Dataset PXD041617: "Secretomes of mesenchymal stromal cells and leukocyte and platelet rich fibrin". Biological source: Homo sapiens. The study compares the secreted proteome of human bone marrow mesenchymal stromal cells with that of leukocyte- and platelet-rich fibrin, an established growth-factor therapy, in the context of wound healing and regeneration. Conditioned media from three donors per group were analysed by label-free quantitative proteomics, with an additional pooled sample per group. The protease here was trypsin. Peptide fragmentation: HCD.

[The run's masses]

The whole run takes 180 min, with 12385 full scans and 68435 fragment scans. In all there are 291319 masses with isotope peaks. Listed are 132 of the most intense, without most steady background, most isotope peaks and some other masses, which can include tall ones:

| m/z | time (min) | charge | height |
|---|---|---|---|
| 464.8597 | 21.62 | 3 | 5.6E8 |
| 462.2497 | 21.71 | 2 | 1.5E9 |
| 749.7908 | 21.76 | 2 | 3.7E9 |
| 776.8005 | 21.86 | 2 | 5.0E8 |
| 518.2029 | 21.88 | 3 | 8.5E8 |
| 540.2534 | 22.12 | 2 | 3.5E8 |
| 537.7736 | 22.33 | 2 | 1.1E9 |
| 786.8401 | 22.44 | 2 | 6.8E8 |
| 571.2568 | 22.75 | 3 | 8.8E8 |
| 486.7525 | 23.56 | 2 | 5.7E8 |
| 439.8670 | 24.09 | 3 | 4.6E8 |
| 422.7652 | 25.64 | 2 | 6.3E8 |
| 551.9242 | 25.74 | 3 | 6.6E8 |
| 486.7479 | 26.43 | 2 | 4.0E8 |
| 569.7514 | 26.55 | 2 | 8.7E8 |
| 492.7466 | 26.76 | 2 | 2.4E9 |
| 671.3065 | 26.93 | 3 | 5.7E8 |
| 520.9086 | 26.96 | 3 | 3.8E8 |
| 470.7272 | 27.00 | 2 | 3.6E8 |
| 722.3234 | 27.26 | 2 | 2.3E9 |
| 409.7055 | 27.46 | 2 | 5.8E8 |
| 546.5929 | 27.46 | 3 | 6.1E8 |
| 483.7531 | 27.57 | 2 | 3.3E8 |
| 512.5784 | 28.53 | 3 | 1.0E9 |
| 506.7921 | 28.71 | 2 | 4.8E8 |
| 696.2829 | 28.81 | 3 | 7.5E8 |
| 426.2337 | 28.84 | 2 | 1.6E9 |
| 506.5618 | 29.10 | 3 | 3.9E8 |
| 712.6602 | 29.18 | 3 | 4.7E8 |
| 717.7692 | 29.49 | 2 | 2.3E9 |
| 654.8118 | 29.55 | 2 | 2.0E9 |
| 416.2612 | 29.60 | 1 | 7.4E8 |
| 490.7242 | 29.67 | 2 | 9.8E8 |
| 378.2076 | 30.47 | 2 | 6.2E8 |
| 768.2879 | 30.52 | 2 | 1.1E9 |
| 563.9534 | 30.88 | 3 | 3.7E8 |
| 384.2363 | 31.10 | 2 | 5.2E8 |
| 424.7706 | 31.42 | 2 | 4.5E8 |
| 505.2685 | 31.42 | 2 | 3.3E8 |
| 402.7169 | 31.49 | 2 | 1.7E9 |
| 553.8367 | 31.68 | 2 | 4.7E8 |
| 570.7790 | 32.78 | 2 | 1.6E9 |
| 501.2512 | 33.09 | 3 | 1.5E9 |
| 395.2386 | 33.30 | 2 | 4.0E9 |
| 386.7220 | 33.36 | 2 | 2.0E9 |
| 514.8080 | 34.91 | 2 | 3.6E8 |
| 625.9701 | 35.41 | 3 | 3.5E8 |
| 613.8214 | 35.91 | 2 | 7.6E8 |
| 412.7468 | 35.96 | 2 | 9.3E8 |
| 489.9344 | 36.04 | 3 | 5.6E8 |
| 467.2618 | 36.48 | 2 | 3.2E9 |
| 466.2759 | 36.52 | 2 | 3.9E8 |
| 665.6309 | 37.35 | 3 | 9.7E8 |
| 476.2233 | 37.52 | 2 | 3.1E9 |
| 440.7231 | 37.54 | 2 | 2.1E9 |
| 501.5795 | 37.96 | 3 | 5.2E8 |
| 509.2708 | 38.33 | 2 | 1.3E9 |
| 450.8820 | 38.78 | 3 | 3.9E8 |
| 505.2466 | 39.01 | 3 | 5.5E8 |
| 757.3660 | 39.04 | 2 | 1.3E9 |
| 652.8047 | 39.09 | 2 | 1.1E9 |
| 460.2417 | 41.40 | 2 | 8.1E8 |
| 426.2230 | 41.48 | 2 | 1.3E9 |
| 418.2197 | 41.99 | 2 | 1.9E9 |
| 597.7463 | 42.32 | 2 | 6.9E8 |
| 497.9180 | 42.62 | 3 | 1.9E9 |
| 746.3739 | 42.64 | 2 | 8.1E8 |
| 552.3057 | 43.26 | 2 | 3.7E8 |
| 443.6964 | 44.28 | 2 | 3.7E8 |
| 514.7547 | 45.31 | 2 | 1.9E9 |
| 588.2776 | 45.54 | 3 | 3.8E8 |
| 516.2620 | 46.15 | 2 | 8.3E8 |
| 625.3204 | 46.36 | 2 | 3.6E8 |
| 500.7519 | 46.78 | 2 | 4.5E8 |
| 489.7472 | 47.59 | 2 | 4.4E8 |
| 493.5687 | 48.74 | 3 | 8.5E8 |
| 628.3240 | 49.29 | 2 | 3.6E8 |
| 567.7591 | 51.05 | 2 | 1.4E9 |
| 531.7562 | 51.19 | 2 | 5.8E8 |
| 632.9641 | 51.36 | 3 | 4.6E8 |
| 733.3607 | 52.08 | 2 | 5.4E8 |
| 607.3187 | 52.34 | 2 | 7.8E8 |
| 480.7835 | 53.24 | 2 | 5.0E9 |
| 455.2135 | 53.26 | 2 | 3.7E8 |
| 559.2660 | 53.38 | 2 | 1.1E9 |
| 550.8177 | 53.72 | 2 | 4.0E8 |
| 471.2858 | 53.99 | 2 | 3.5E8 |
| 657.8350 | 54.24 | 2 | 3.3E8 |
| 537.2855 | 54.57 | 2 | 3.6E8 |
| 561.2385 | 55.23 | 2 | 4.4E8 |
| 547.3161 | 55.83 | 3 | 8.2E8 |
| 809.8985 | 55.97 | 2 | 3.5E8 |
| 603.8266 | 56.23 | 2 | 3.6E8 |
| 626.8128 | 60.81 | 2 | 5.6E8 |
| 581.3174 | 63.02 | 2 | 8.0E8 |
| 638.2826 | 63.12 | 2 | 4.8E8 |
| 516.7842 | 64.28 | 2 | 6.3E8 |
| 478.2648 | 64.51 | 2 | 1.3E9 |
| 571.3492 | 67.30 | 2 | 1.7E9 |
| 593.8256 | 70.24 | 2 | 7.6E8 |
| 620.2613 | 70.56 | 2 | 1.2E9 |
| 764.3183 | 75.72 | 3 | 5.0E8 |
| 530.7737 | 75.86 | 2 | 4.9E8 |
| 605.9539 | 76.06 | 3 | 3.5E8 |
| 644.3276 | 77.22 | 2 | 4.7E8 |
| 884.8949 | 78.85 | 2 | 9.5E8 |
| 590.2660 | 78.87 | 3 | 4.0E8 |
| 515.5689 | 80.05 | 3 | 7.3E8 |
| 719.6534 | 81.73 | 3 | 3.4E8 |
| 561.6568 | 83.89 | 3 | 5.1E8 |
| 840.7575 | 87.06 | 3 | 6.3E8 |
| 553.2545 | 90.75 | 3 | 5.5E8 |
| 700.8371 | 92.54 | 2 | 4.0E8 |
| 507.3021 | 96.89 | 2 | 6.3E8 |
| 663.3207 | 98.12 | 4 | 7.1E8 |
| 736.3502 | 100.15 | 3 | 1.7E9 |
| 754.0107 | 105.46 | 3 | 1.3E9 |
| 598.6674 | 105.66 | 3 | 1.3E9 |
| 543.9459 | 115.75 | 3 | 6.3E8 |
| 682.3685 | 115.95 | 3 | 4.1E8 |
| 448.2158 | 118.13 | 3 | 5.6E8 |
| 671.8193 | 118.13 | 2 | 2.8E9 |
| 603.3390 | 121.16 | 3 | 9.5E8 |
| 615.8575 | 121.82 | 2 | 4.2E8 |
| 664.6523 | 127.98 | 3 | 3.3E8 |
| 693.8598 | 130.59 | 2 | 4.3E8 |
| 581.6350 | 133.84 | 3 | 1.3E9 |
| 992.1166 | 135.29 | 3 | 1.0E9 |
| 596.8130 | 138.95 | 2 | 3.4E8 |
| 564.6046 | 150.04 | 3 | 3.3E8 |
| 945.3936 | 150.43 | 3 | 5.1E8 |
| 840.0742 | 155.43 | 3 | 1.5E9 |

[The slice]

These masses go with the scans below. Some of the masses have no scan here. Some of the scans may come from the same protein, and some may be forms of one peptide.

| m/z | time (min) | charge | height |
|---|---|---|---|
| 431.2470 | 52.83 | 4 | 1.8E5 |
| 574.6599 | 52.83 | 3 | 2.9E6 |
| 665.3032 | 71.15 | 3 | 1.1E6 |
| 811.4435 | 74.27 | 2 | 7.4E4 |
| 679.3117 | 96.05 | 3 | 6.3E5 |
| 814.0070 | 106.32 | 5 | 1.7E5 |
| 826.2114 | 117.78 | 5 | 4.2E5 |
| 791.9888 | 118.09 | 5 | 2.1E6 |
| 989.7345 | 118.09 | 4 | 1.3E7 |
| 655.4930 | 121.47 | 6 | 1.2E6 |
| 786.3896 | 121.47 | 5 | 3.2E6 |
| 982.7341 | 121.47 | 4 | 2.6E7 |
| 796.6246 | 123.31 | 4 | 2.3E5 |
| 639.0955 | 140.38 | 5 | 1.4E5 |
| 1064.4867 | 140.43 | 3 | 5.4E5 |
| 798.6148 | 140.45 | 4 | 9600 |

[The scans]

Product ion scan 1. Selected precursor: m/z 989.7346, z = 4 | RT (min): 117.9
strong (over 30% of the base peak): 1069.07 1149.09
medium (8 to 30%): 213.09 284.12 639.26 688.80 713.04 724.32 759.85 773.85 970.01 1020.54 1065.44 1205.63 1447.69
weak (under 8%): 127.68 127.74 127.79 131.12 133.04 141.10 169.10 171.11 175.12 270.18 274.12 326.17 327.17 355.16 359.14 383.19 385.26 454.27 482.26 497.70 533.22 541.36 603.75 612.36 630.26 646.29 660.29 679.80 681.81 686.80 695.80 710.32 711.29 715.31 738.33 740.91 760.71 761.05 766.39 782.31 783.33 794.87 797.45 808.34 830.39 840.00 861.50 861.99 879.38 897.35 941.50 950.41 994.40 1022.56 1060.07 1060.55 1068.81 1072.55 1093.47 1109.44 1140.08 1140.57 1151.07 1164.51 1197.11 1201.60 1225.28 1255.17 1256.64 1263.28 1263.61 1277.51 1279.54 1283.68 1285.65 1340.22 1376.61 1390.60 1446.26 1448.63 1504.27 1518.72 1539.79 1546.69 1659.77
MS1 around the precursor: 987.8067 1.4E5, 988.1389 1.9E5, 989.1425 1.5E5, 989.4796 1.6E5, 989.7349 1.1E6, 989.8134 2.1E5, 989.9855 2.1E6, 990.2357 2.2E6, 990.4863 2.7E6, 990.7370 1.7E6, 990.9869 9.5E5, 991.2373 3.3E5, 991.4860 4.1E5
Assignments:
mz,ion
175.12,y1
385.26,y3
541.36,y4
612.36,y10^2+
740.91,y12^2+
797.45,y13^2+
941.50,y15^2+
970.01,y16^2+
1020.54,y17^2+
1069.07,y18^2+
713.04,y18^3+
1149.09,y19^2+
766.39,y19^3+
1205.63,y20^2+
1255.17,y21^2+
1283.68,y22^2+
1340.22,y23^2+
1446.26,y25^2+
1263.28,y34^3+
169.10,b2
284.12,b3
355.16,b4
879.38,b9
950.41,b10
1065.44,b11
533.22,b11^2+
1277.51,b13
639.26,b13^2+
1390.60,b14
695.80,b14^2+
724.32,b15^2+
1546.69,b16
773.85,b16^2+
1659.77,b17
830.39,b17^2+
1022.56,y8-NH3
1060.07,y18-H2O^2+
1060.55,y18-NH3^2+
1140.08,y19-H2O^2+
1140.57,y19-NH3^2+
1197.11,y20-NH3^2+
630.26,b13-H2O^2+
686.80,b14-H2O^2+
715.31,b15-H2O^2+
141.10,a2
327.17,a4
171.11,int. LG
213.09,int. PD
270.18,int. LGV
274.12,int. C(cam)L
326.17,int. PDL
359.14,int. C(cam)PT
383.19,int. PDLG
482.26,int. PDLGV
133.04,C(cam) immonium
1263.61,y34^3+ M+1
Proposed sequence: APDAGGC(cam)LHADPDLGVLC(cam)PTGC(cam)QLQEALLQQERPIR (0.98)

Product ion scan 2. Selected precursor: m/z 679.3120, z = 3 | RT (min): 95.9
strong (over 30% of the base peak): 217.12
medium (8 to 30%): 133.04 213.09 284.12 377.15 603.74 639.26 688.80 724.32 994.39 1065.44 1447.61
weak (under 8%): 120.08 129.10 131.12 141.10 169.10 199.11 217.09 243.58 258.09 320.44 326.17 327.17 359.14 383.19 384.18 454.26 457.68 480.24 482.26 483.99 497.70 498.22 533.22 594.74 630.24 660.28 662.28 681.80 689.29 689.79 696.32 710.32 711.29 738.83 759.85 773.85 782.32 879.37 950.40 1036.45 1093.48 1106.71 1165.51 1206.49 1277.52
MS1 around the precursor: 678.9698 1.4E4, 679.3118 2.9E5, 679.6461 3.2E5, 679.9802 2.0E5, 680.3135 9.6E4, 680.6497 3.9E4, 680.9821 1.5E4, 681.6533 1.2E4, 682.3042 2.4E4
Compared with scan 1, the neutral mass is about 1920.00 Da lighter. Shared peaks include scan 1's b9, b10, b11, b11^2+, b13, b13^2+, b15^2+ and b16^2+.
Assignments:
mz,ion
217.12,y2
377.15,y3
169.10,b2
284.12,b3
879.37,b9
950.40,b10
1065.44,b11
533.22,b11^2+
1277.52,b13
639.26,b13^2+
1447.61,b15
724.32,b15^2+
773.85,b16^2+
199.11,y2-H2O
359.14,y3-H2O
141.10,a2
213.09,int. PD
258.09,int. C(cam)P
326.17,int. PDL
383.19,int. PDLG
482.26,int. PDLGV
133.04,C(cam) immonium
Proposed sequence: APDAGGC(cam)LHADPDLGVLC(cam)PT (0.99)

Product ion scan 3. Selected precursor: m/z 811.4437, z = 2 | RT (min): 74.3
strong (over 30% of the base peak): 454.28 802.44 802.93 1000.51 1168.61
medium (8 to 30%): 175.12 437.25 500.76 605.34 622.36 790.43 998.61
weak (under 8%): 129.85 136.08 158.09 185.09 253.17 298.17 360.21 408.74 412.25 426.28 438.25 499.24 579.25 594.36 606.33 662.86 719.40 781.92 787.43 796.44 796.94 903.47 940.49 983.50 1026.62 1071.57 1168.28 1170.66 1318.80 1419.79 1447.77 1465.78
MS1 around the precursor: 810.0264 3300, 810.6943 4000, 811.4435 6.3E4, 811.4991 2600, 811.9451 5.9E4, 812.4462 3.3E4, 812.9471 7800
Assignments:
mz,ion
175.12,y1
903.47,y9
1000.51,y10
500.76,y10^2+
1071.57,y11
1168.61,y12
662.86,y13^2+
719.40,y14^2+
185.09,b2
298.17,b3
454.28,b4
622.36,b6
408.74,b8^2+
1026.62,b10
1170.66,b12
1447.77,b15
158.09,y1-NH3
579.25,y6-NH3
983.50,y10-NH3
1419.79,y14-H2O
437.25,b4-NH3
605.34,b6-NH3
426.28,a4
998.61,a10
802.44,p-H2O^2+
802.93,p-NH3^2+
136.08,Y immonium
Proposed sequence: PSLRPAPPPISGGGYR (0.99)

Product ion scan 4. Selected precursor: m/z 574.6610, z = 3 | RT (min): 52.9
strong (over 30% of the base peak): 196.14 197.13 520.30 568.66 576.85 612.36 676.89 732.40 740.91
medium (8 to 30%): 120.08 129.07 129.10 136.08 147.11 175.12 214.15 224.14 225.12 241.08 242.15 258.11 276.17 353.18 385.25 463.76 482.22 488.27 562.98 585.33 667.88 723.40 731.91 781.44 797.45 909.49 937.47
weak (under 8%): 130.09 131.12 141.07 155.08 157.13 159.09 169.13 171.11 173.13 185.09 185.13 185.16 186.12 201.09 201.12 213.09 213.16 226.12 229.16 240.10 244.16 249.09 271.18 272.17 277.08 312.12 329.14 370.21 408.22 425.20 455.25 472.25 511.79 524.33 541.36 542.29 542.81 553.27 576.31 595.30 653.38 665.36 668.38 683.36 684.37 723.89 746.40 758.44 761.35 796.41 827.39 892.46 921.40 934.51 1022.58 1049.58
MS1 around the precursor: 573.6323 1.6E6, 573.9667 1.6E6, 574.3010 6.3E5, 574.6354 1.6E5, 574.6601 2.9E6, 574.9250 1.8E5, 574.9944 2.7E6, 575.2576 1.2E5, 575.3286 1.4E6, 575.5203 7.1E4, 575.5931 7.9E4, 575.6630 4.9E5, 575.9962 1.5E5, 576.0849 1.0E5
Relative to scan 1, the neutral mass is about 2233.95 Da lighter. The peaks in common include scan 1's y1, y3, y4, y10^2+, y12^2+ and y13^2+.
Assignments:
mz,ion
175.12,y1
385.25,y3
541.36,y4
271.18,y4^2+
463.76,y7^2+
520.30,y8^2+
576.85,y9^2+
612.36,y10^2+
676.89,y11^2+
740.91,y12^2+
797.45,y13^2+
242.15,b2
370.21,b3
524.33,y4-NH3
653.38,y5-NH3
781.44,y6-NH3
909.49,y7-NH3
455.25,y7-NH3^2+
1022.58,y8-NH3
511.79,y8-NH3^2+
667.88,y11-H2O^2+
668.38,y11-NH3^2+
731.91,y12-H2O^2+
732.40,y12-NH3^2+
224.14,b2-H2O
225.12,b2-NH3
353.18,b3-NH3
482.22,b4-NH3
665.36,b6-H2O
214.15,a2
568.66,p-H2O^3+
157.13,int. AL-CO
185.13,int. AL
201.09,int. EA
240.10,int. QE-H2O
258.11,int. QE
329.14,int. QEA
Proposed sequence: QLQEALLQQERPIR (0.99)

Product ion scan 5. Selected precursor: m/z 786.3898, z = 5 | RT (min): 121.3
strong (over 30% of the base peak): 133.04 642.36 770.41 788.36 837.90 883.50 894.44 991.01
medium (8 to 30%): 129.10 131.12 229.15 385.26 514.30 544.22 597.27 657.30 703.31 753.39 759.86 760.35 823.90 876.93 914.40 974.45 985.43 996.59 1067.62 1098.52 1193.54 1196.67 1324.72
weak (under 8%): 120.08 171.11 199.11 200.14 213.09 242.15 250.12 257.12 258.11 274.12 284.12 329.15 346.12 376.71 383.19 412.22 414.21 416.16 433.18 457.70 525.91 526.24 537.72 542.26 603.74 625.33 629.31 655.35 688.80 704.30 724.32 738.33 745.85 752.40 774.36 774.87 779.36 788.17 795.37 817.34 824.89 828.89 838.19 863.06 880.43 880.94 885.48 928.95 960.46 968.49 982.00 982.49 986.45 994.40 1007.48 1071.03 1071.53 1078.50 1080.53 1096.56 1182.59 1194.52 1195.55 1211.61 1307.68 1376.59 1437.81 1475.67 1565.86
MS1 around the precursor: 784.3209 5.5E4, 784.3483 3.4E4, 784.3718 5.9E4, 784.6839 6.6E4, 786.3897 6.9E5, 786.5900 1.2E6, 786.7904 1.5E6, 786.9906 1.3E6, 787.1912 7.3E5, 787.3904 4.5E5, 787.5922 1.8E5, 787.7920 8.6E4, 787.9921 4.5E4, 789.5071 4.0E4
Assignments:
mz,ion
229.15,y2
385.26,y3
514.30,y4
642.36,y5
770.41,y6
883.50,y7
996.59,y8
1067.62,y9
1196.67,y10
1324.72,y11
1437.81,y12
1565.86,y13
991.01,y17^2+
1071.03,y18^2+
200.14,b2
412.22,b4
1007.48,b10
1078.50,b11
1193.54,b12
597.27,b12^2+
703.31,b14^2+
759.86,b15^2+
788.36,b16^2+
525.91,b16^3+
837.90,b17^2+
894.44,b18^2+
974.45,b19^2+
625.33,y5-NH3
752.40,y6-H2O
753.39,y6-NH3
376.71,y6-H2O^2+
1307.68,y11-NH3
982.00,y17-H2O^2+
982.49,y17-NH3^2+
779.36,b16-H2O^2+
828.89,b17-H2O^2+
171.11,int. LG
199.11,int. PT
213.09,int. PD
242.15,int. QL
257.12,int. QQ
258.11,int. QE
274.12,int. C(cam)L
284.12,int. APD
329.15,int. QEA
346.12,int. GC(cam)Q
383.19,int. PDLG
414.21,int. QER
416.16,int. C(cam)PTG
544.22,int. PTGC(cam)Q
657.30,int. PTGC(cam)QL
133.04,C(cam) immonium
760.35,b15^2+ M+1
1071.53,y18^2+ M+1
Proposed sequence: KAPDAGGC(cam)LHADPDLGVLC(cam)PTGC(cam)QLQEALLQQERPI (0.99)

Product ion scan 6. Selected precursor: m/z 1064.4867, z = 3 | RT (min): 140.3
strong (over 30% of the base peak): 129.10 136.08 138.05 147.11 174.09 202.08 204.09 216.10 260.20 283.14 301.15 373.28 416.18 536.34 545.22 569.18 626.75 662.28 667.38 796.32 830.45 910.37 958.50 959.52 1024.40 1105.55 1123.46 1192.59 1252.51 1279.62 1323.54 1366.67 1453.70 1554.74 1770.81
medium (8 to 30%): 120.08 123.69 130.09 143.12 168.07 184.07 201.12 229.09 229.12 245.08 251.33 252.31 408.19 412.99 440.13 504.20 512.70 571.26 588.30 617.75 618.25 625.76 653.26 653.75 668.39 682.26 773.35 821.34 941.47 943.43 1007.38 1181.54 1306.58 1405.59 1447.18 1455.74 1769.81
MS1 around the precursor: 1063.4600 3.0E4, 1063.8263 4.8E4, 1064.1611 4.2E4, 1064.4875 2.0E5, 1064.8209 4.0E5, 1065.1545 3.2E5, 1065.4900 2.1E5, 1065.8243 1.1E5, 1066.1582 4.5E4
Assignments:
mz,ion
147.11,y1
260.20,y2
373.28,y3
536.34,y4
667.38,y5
830.45,y6
958.50,y7
1192.59,y9
1279.62,y10
1366.67,y11
1453.70,y12
1554.74,y13
202.08,b2
301.15,b3
416.18,b4
569.18,b5
682.26,b6
796.32,b7
1024.40,b9
1123.46,b10
1252.51,b11
1323.54,b12
129.10,y1-H2O
130.09,y1-NH3
941.47,y7-NH3
588.30,y9-NH3^2+
184.07,b2-H2O
283.14,b3-H2O
1405.59,b13-NH3
174.09,a2
201.12,int. VE-CO
216.10,int. SQ
229.09,int. NN
229.12,int. VE
408.19,int. MYL
571.26,int. YMYL
120.08,F immonium
136.08,Y immonium
Proposed sequence: NSVDELNNNVEAVSQTSSSSFQYMYLLK with an aluminium ion in place of three protons (+23.958 Da); the site is not settled (0.90)

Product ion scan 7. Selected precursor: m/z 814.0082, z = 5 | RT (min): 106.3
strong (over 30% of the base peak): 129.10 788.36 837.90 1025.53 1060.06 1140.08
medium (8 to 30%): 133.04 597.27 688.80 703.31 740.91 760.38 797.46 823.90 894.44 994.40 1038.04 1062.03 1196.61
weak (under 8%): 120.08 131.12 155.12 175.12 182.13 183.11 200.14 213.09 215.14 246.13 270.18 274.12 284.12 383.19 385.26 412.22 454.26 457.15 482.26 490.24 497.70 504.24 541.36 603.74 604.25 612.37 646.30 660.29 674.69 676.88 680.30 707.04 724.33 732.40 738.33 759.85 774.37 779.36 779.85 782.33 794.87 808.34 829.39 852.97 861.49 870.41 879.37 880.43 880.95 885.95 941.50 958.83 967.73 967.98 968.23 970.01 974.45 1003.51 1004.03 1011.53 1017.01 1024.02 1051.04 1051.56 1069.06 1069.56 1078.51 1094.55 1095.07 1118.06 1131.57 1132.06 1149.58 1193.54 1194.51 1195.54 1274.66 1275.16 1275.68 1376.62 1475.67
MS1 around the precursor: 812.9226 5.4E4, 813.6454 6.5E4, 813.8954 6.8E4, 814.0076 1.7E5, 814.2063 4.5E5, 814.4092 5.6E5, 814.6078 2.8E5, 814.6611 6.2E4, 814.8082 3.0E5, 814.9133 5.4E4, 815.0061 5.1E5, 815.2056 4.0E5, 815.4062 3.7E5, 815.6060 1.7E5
Relative to scan 1, this peptide measures about 110.10 Da heavier. Recurring here: that scan's y1, y3, y4, y10^2+, y12^2+, y13^2+, y15^2+ and y16^2+.
Assignments:
mz,ion
175.12,y1
385.26,y3
541.36,y4
612.37,y10^2+
676.88,y11^2+
740.91,y12^2+
797.46,y13^2+
861.49,y14^2+
941.50,y15^2+
970.01,y16^2+
1011.53,y17^2+
674.69,y17^3+
1060.06,y18^2+
707.04,y18^3+
1140.08,y19^2+
760.38,y19^3+
1196.61,y20^2+
1274.66,y22^2+
200.14,b2
412.22,b4
870.41,b9
504.24,b10^2+
1078.51,b11
1193.54,b12
597.27,b12^2+
703.31,b14^2+
759.85,b15^2+
788.36,b16^2+
837.90,b17^2+
894.44,b18^2+
974.45,b19^2+
732.40,y12-NH3^2+
852.97,y14-NH3^2+
1051.04,y18-H2O^2+
1051.56,y18-NH3^2+
1131.57,y19-NH3^2+
182.13,b2-H2O
183.11,b2-NH3
779.36,b16-H2O^2+
779.85,b16-NH3^2+
829.39,b17-NH3^2+
213.09,int. PD
246.13,int. C(cam)L-CO
270.18,int. LGV
274.12,int. C(cam)L
284.12,int. APD
383.19,int. PDLG
482.26,int. PDLGV
133.04,C(cam) immonium
1275.16,y22^2+ M+1
Proposed sequence: KAPDAGGC(cam)LHADPDLGVLC(cam)PT(-h2o)GC(cam)QLQEALLQQERPIR (0.90)

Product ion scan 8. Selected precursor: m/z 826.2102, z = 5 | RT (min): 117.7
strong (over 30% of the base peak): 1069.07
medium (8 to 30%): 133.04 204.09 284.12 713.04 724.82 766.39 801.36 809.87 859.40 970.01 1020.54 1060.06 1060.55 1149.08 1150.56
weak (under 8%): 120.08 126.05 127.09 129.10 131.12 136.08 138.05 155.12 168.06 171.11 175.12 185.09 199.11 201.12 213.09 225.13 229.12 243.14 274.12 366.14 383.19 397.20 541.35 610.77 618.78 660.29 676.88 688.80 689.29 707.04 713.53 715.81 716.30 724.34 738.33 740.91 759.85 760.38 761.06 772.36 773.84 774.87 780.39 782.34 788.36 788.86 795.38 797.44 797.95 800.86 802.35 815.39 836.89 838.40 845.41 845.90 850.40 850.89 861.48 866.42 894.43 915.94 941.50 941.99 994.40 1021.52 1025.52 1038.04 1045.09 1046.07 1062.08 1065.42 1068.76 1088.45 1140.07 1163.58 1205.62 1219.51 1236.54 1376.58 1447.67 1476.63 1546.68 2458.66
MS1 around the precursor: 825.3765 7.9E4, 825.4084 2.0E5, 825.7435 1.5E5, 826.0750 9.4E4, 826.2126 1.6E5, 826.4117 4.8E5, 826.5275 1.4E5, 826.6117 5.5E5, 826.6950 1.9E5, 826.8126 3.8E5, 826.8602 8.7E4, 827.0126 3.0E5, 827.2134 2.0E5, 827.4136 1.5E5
Assignments:
mz,ion
175.12,y1
541.35,y4
676.88,y11^2+
740.91,y12^2+
861.48,y14^2+
941.50,y15^2+
970.01,y16^2+
1020.54,y17^2+
1069.07,y18^2+
713.04,y18^3+
1149.08,y19^2+
766.39,y19^3+
1205.62,y20^2+
243.14,b2
1236.54,b12
618.78,b12^2+
724.82,b14^2+
809.87,b16^2+
859.40,b17^2+
915.94,b18^2+
1060.06,y18-H2O^2+
1060.55,y18-NH3^2+
1140.07,y19-H2O^2+
225.13,b2-H2O
782.34,b8-H2O
1219.51,b12-NH3
715.81,b14-H2O^2+
716.30,b14-NH3^2+
772.36,b15-H2O^2+
800.86,b16-H2O^2+
801.36,b16-NH3^2+
850.40,b17-H2O^2+
850.89,b17-NH3^2+
171.11,int. LG
185.09,int. PD-CO
199.11,int. PT
201.12,int. DL-CO
213.09,int. PD
229.12,int. DL
274.12,int. C(cam)L
284.12,int. APD
383.19,int. PDLG
133.04,C(cam) immonium
Proposed sequence: (carb)-KAPDAGGC(cam)LHADPDLGVLC(cam)PTGC(cam)QLQEALLQQERPIR (0.25) / other (0.75)

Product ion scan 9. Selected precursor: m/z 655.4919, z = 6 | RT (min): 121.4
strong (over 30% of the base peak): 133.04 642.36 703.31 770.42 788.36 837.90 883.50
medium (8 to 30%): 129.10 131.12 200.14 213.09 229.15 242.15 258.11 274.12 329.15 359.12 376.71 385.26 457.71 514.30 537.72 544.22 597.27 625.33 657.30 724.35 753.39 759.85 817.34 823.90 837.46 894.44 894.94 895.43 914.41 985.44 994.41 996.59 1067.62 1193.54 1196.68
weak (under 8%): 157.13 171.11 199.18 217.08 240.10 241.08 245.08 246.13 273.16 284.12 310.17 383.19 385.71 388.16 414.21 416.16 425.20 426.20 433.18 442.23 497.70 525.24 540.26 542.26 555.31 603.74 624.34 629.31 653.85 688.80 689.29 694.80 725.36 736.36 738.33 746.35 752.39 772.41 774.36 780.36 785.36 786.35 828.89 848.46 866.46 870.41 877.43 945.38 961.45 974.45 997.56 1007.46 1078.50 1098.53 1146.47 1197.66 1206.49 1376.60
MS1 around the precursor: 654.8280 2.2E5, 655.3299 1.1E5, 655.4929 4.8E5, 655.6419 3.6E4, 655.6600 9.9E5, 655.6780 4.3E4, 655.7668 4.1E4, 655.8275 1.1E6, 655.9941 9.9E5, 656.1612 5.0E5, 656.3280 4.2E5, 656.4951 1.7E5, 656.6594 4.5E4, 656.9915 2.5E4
Same neutral mass as scan 5, at another charge and at about the same time. Recurring here: that scan's y3, y4, y5, y6, y7, y8, y9 and y10.
Assignments:
mz,ion
229.15,y2
385.26,y3
514.30,y4
642.36,y5
770.42,y6
385.71,y6^2+
883.50,y7
996.59,y8
1067.62,y9
1196.68,y10
200.14,b2
870.41,b9
1007.46,b10
1078.50,b11
1193.54,b12
597.27,b12^2+
703.31,b14^2+
759.85,b15^2+
788.36,b16^2+
837.90,b17^2+
894.44,b18^2+
974.45,b19^2+
624.34,y5-H2O
625.33,y5-NH3
752.39,y6-H2O
753.39,y6-NH3
376.71,y6-H2O^2+
866.46,y7-NH3
653.85,y11-H2O^2+
694.80,b14-NH3^2+
828.89,b17-H2O^2+
171.11,int. LG
213.09,int. PD
240.10,int. QE-H2O
242.15,int. QL
246.13,int. C(cam)L-CO
258.11,int. QE
274.12,int. C(cam)L
284.12,int. APD
329.15,int. QEA
383.19,int. PDLG
388.16,int. GGC(cam)L
414.21,int. QER
416.16,int. C(cam)PTG
544.22,int. PTGC(cam)Q
657.30,int. PTGC(cam)QL
133.04,C(cam) immonium
894.94,b18^2+ M+1
Proposed sequence: KAPDAGGC(cam)LHADPDLGVLC(cam)PTGC(cam)QLQEALLQQERPI (0.99)

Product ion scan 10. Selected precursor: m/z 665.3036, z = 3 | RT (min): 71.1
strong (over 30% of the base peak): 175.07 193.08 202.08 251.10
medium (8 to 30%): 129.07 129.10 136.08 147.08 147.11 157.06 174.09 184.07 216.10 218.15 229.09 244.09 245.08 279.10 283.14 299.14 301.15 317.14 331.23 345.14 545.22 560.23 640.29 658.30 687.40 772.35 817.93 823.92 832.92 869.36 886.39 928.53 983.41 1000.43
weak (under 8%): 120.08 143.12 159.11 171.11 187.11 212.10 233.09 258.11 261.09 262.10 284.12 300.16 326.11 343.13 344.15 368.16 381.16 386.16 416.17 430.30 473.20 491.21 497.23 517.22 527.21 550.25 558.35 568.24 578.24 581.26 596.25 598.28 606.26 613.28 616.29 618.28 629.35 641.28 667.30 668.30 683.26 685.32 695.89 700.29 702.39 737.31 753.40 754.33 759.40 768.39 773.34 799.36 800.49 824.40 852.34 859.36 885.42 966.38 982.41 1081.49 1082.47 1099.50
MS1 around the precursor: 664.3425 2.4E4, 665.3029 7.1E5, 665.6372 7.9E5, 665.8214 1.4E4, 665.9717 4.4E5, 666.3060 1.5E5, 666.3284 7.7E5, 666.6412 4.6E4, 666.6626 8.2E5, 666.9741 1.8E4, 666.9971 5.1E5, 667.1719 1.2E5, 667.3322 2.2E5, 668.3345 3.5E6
Relative to scan 6, this peptide measures about 1197.55 Da lighter. The peaks in common include scan 6's b2, b3 and b4.
Assignments:
mz,ion
193.08,y2
381.16,y4
596.25,y6
598.28,y17^3+
202.08,b2
301.15,b3
416.17,b4
545.22,b5
658.30,b6
772.35,b7
886.39,b8
1000.43,b9
1099.50,b10
175.07,y2-H2O
262.10,y3-H2O
491.21,y5-H2O
578.24,y6-H2O
184.07,b2-H2O
283.14,b3-H2O
284.12,b3-NH3
527.21,b5-H2O
640.29,b6-H2O
641.28,b6-NH3
754.33,b7-H2O
869.36,b8-NH3
982.41,b9-H2O
983.41,b9-NH3
1081.49,b10-H2O
1082.47,b10-NH3
174.09,a2
517.22,a5
299.14,int. SQT-H2O
300.16,int. VEA
317.14,int. SQT
343.13,int. NNN
344.15,int. VDE
Proposed sequence: NSVDELNNNVEAVSQTSSS (0.99)

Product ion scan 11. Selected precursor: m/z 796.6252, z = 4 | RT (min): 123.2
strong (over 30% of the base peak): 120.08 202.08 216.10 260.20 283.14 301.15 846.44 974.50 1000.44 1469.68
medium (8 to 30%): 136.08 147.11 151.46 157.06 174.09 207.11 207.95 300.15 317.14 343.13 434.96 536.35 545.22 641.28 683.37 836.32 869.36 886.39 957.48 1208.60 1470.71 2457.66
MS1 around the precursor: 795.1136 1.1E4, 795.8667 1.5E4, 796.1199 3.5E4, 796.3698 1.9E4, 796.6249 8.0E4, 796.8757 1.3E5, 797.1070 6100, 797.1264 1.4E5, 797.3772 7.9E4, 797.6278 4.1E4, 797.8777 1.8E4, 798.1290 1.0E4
Relative to scan 6, the neutral mass is about 7.97 Da lighter. Recurring here: scan 6's b2, b3, y1, y2 and y4.
Assignments:
mz,ion
147.11,y1
260.20,y2
536.35,y4
683.37,y5
846.44,y6
974.50,y7
1208.60,y9
1469.68,y12
202.08,b2
301.15,b3
545.22,b5
886.39,b8
1000.44,b9
957.48,y7-NH3
283.14,b3-H2O
641.28,b6-NH3
869.36,b8-NH3
174.09,a2
216.10,int. SQ
300.15,int. VEA
317.14,int. SQT
343.13,int. NNN
120.08,F immonium
136.08,Y immonium
Proposed sequence: NSVDELNNNVEAVSQTSSSSFQYM(ox)YLLK (0.90)

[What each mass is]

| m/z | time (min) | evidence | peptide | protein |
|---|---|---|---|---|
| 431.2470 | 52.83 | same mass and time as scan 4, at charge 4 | QLQEALLQQERPIR | FGB |
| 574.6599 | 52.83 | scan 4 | QLQEALLQQERPIR | FGB |
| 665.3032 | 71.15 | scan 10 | NSVDELNNNVEAVSQTSSS | FGB |
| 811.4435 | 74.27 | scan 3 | PSLRPAPPPISGGGYR | FGB |
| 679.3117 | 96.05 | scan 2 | APDAGGC(cam)LHADPDLGVLC(cam)PT | FGB |
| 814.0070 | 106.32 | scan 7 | KAPDAGGC(cam)LHADPDLGVLC(cam)PT(-h2o)GC(cam)QLQEALLQQERPIR | FGB |
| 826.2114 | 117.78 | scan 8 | (carb)-KAPDAGGC(cam)LHADPDLGVLC(cam)PTGC(cam)QLQEALLQQERPIR (only a guess) | FGB, if the peptide is right |
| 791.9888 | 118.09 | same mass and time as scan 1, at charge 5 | APDAGGC(cam)LHADPDLGVLC(cam)PTGC(cam)QLQEALLQQERPIR | FGB |
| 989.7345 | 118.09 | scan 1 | APDAGGC(cam)LHADPDLGVLC(cam)PTGC(cam)QLQEALLQQERPIR | FGB |
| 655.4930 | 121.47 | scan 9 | KAPDAGGC(cam)LHADPDLGVLC(cam)PTGC(cam)QLQEALLQQERPI | FGB |
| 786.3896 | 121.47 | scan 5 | KAPDAGGC(cam)LHADPDLGVLC(cam)PTGC(cam)QLQEALLQQERPI | FGB |
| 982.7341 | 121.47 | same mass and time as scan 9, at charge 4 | KAPDAGGC(cam)LHADPDLGVLC(cam)PTGC(cam)QLQEALLQQERPI | FGB |
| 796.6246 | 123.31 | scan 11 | NSVDELNNNVEAVSQTSSSSFQYM(ox)YLLK | FGB |
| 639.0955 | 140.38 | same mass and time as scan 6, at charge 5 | NSVDELNNNVEAVSQTSSSSFQYMYLLK plus an aluminium ion in place of three protons (+23.958 Da), site not determined | FGB |
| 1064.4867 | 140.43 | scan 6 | NSVDELNNNVEAVSQTSSSSFQYMYLLK plus an aluminium ion in place of three protons (+23.958 Da), site not determined | FGB |
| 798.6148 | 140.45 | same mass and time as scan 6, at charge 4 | NSVDELNNNVEAVSQTSSSSFQYMYLLK and an aluminium ion in place of three protons (+23.958 Da), position not fixed by the fragments | FGB |

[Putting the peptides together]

- Scans 1, 2, 3, 4, 5, 6, 7, 9, 10 and 11: 8 peptides of Fibrinogen beta chain (FGB, P02675). These scans cover residues 57-72 and 88-152 of its 491 residues. Scan 8 may belong here too.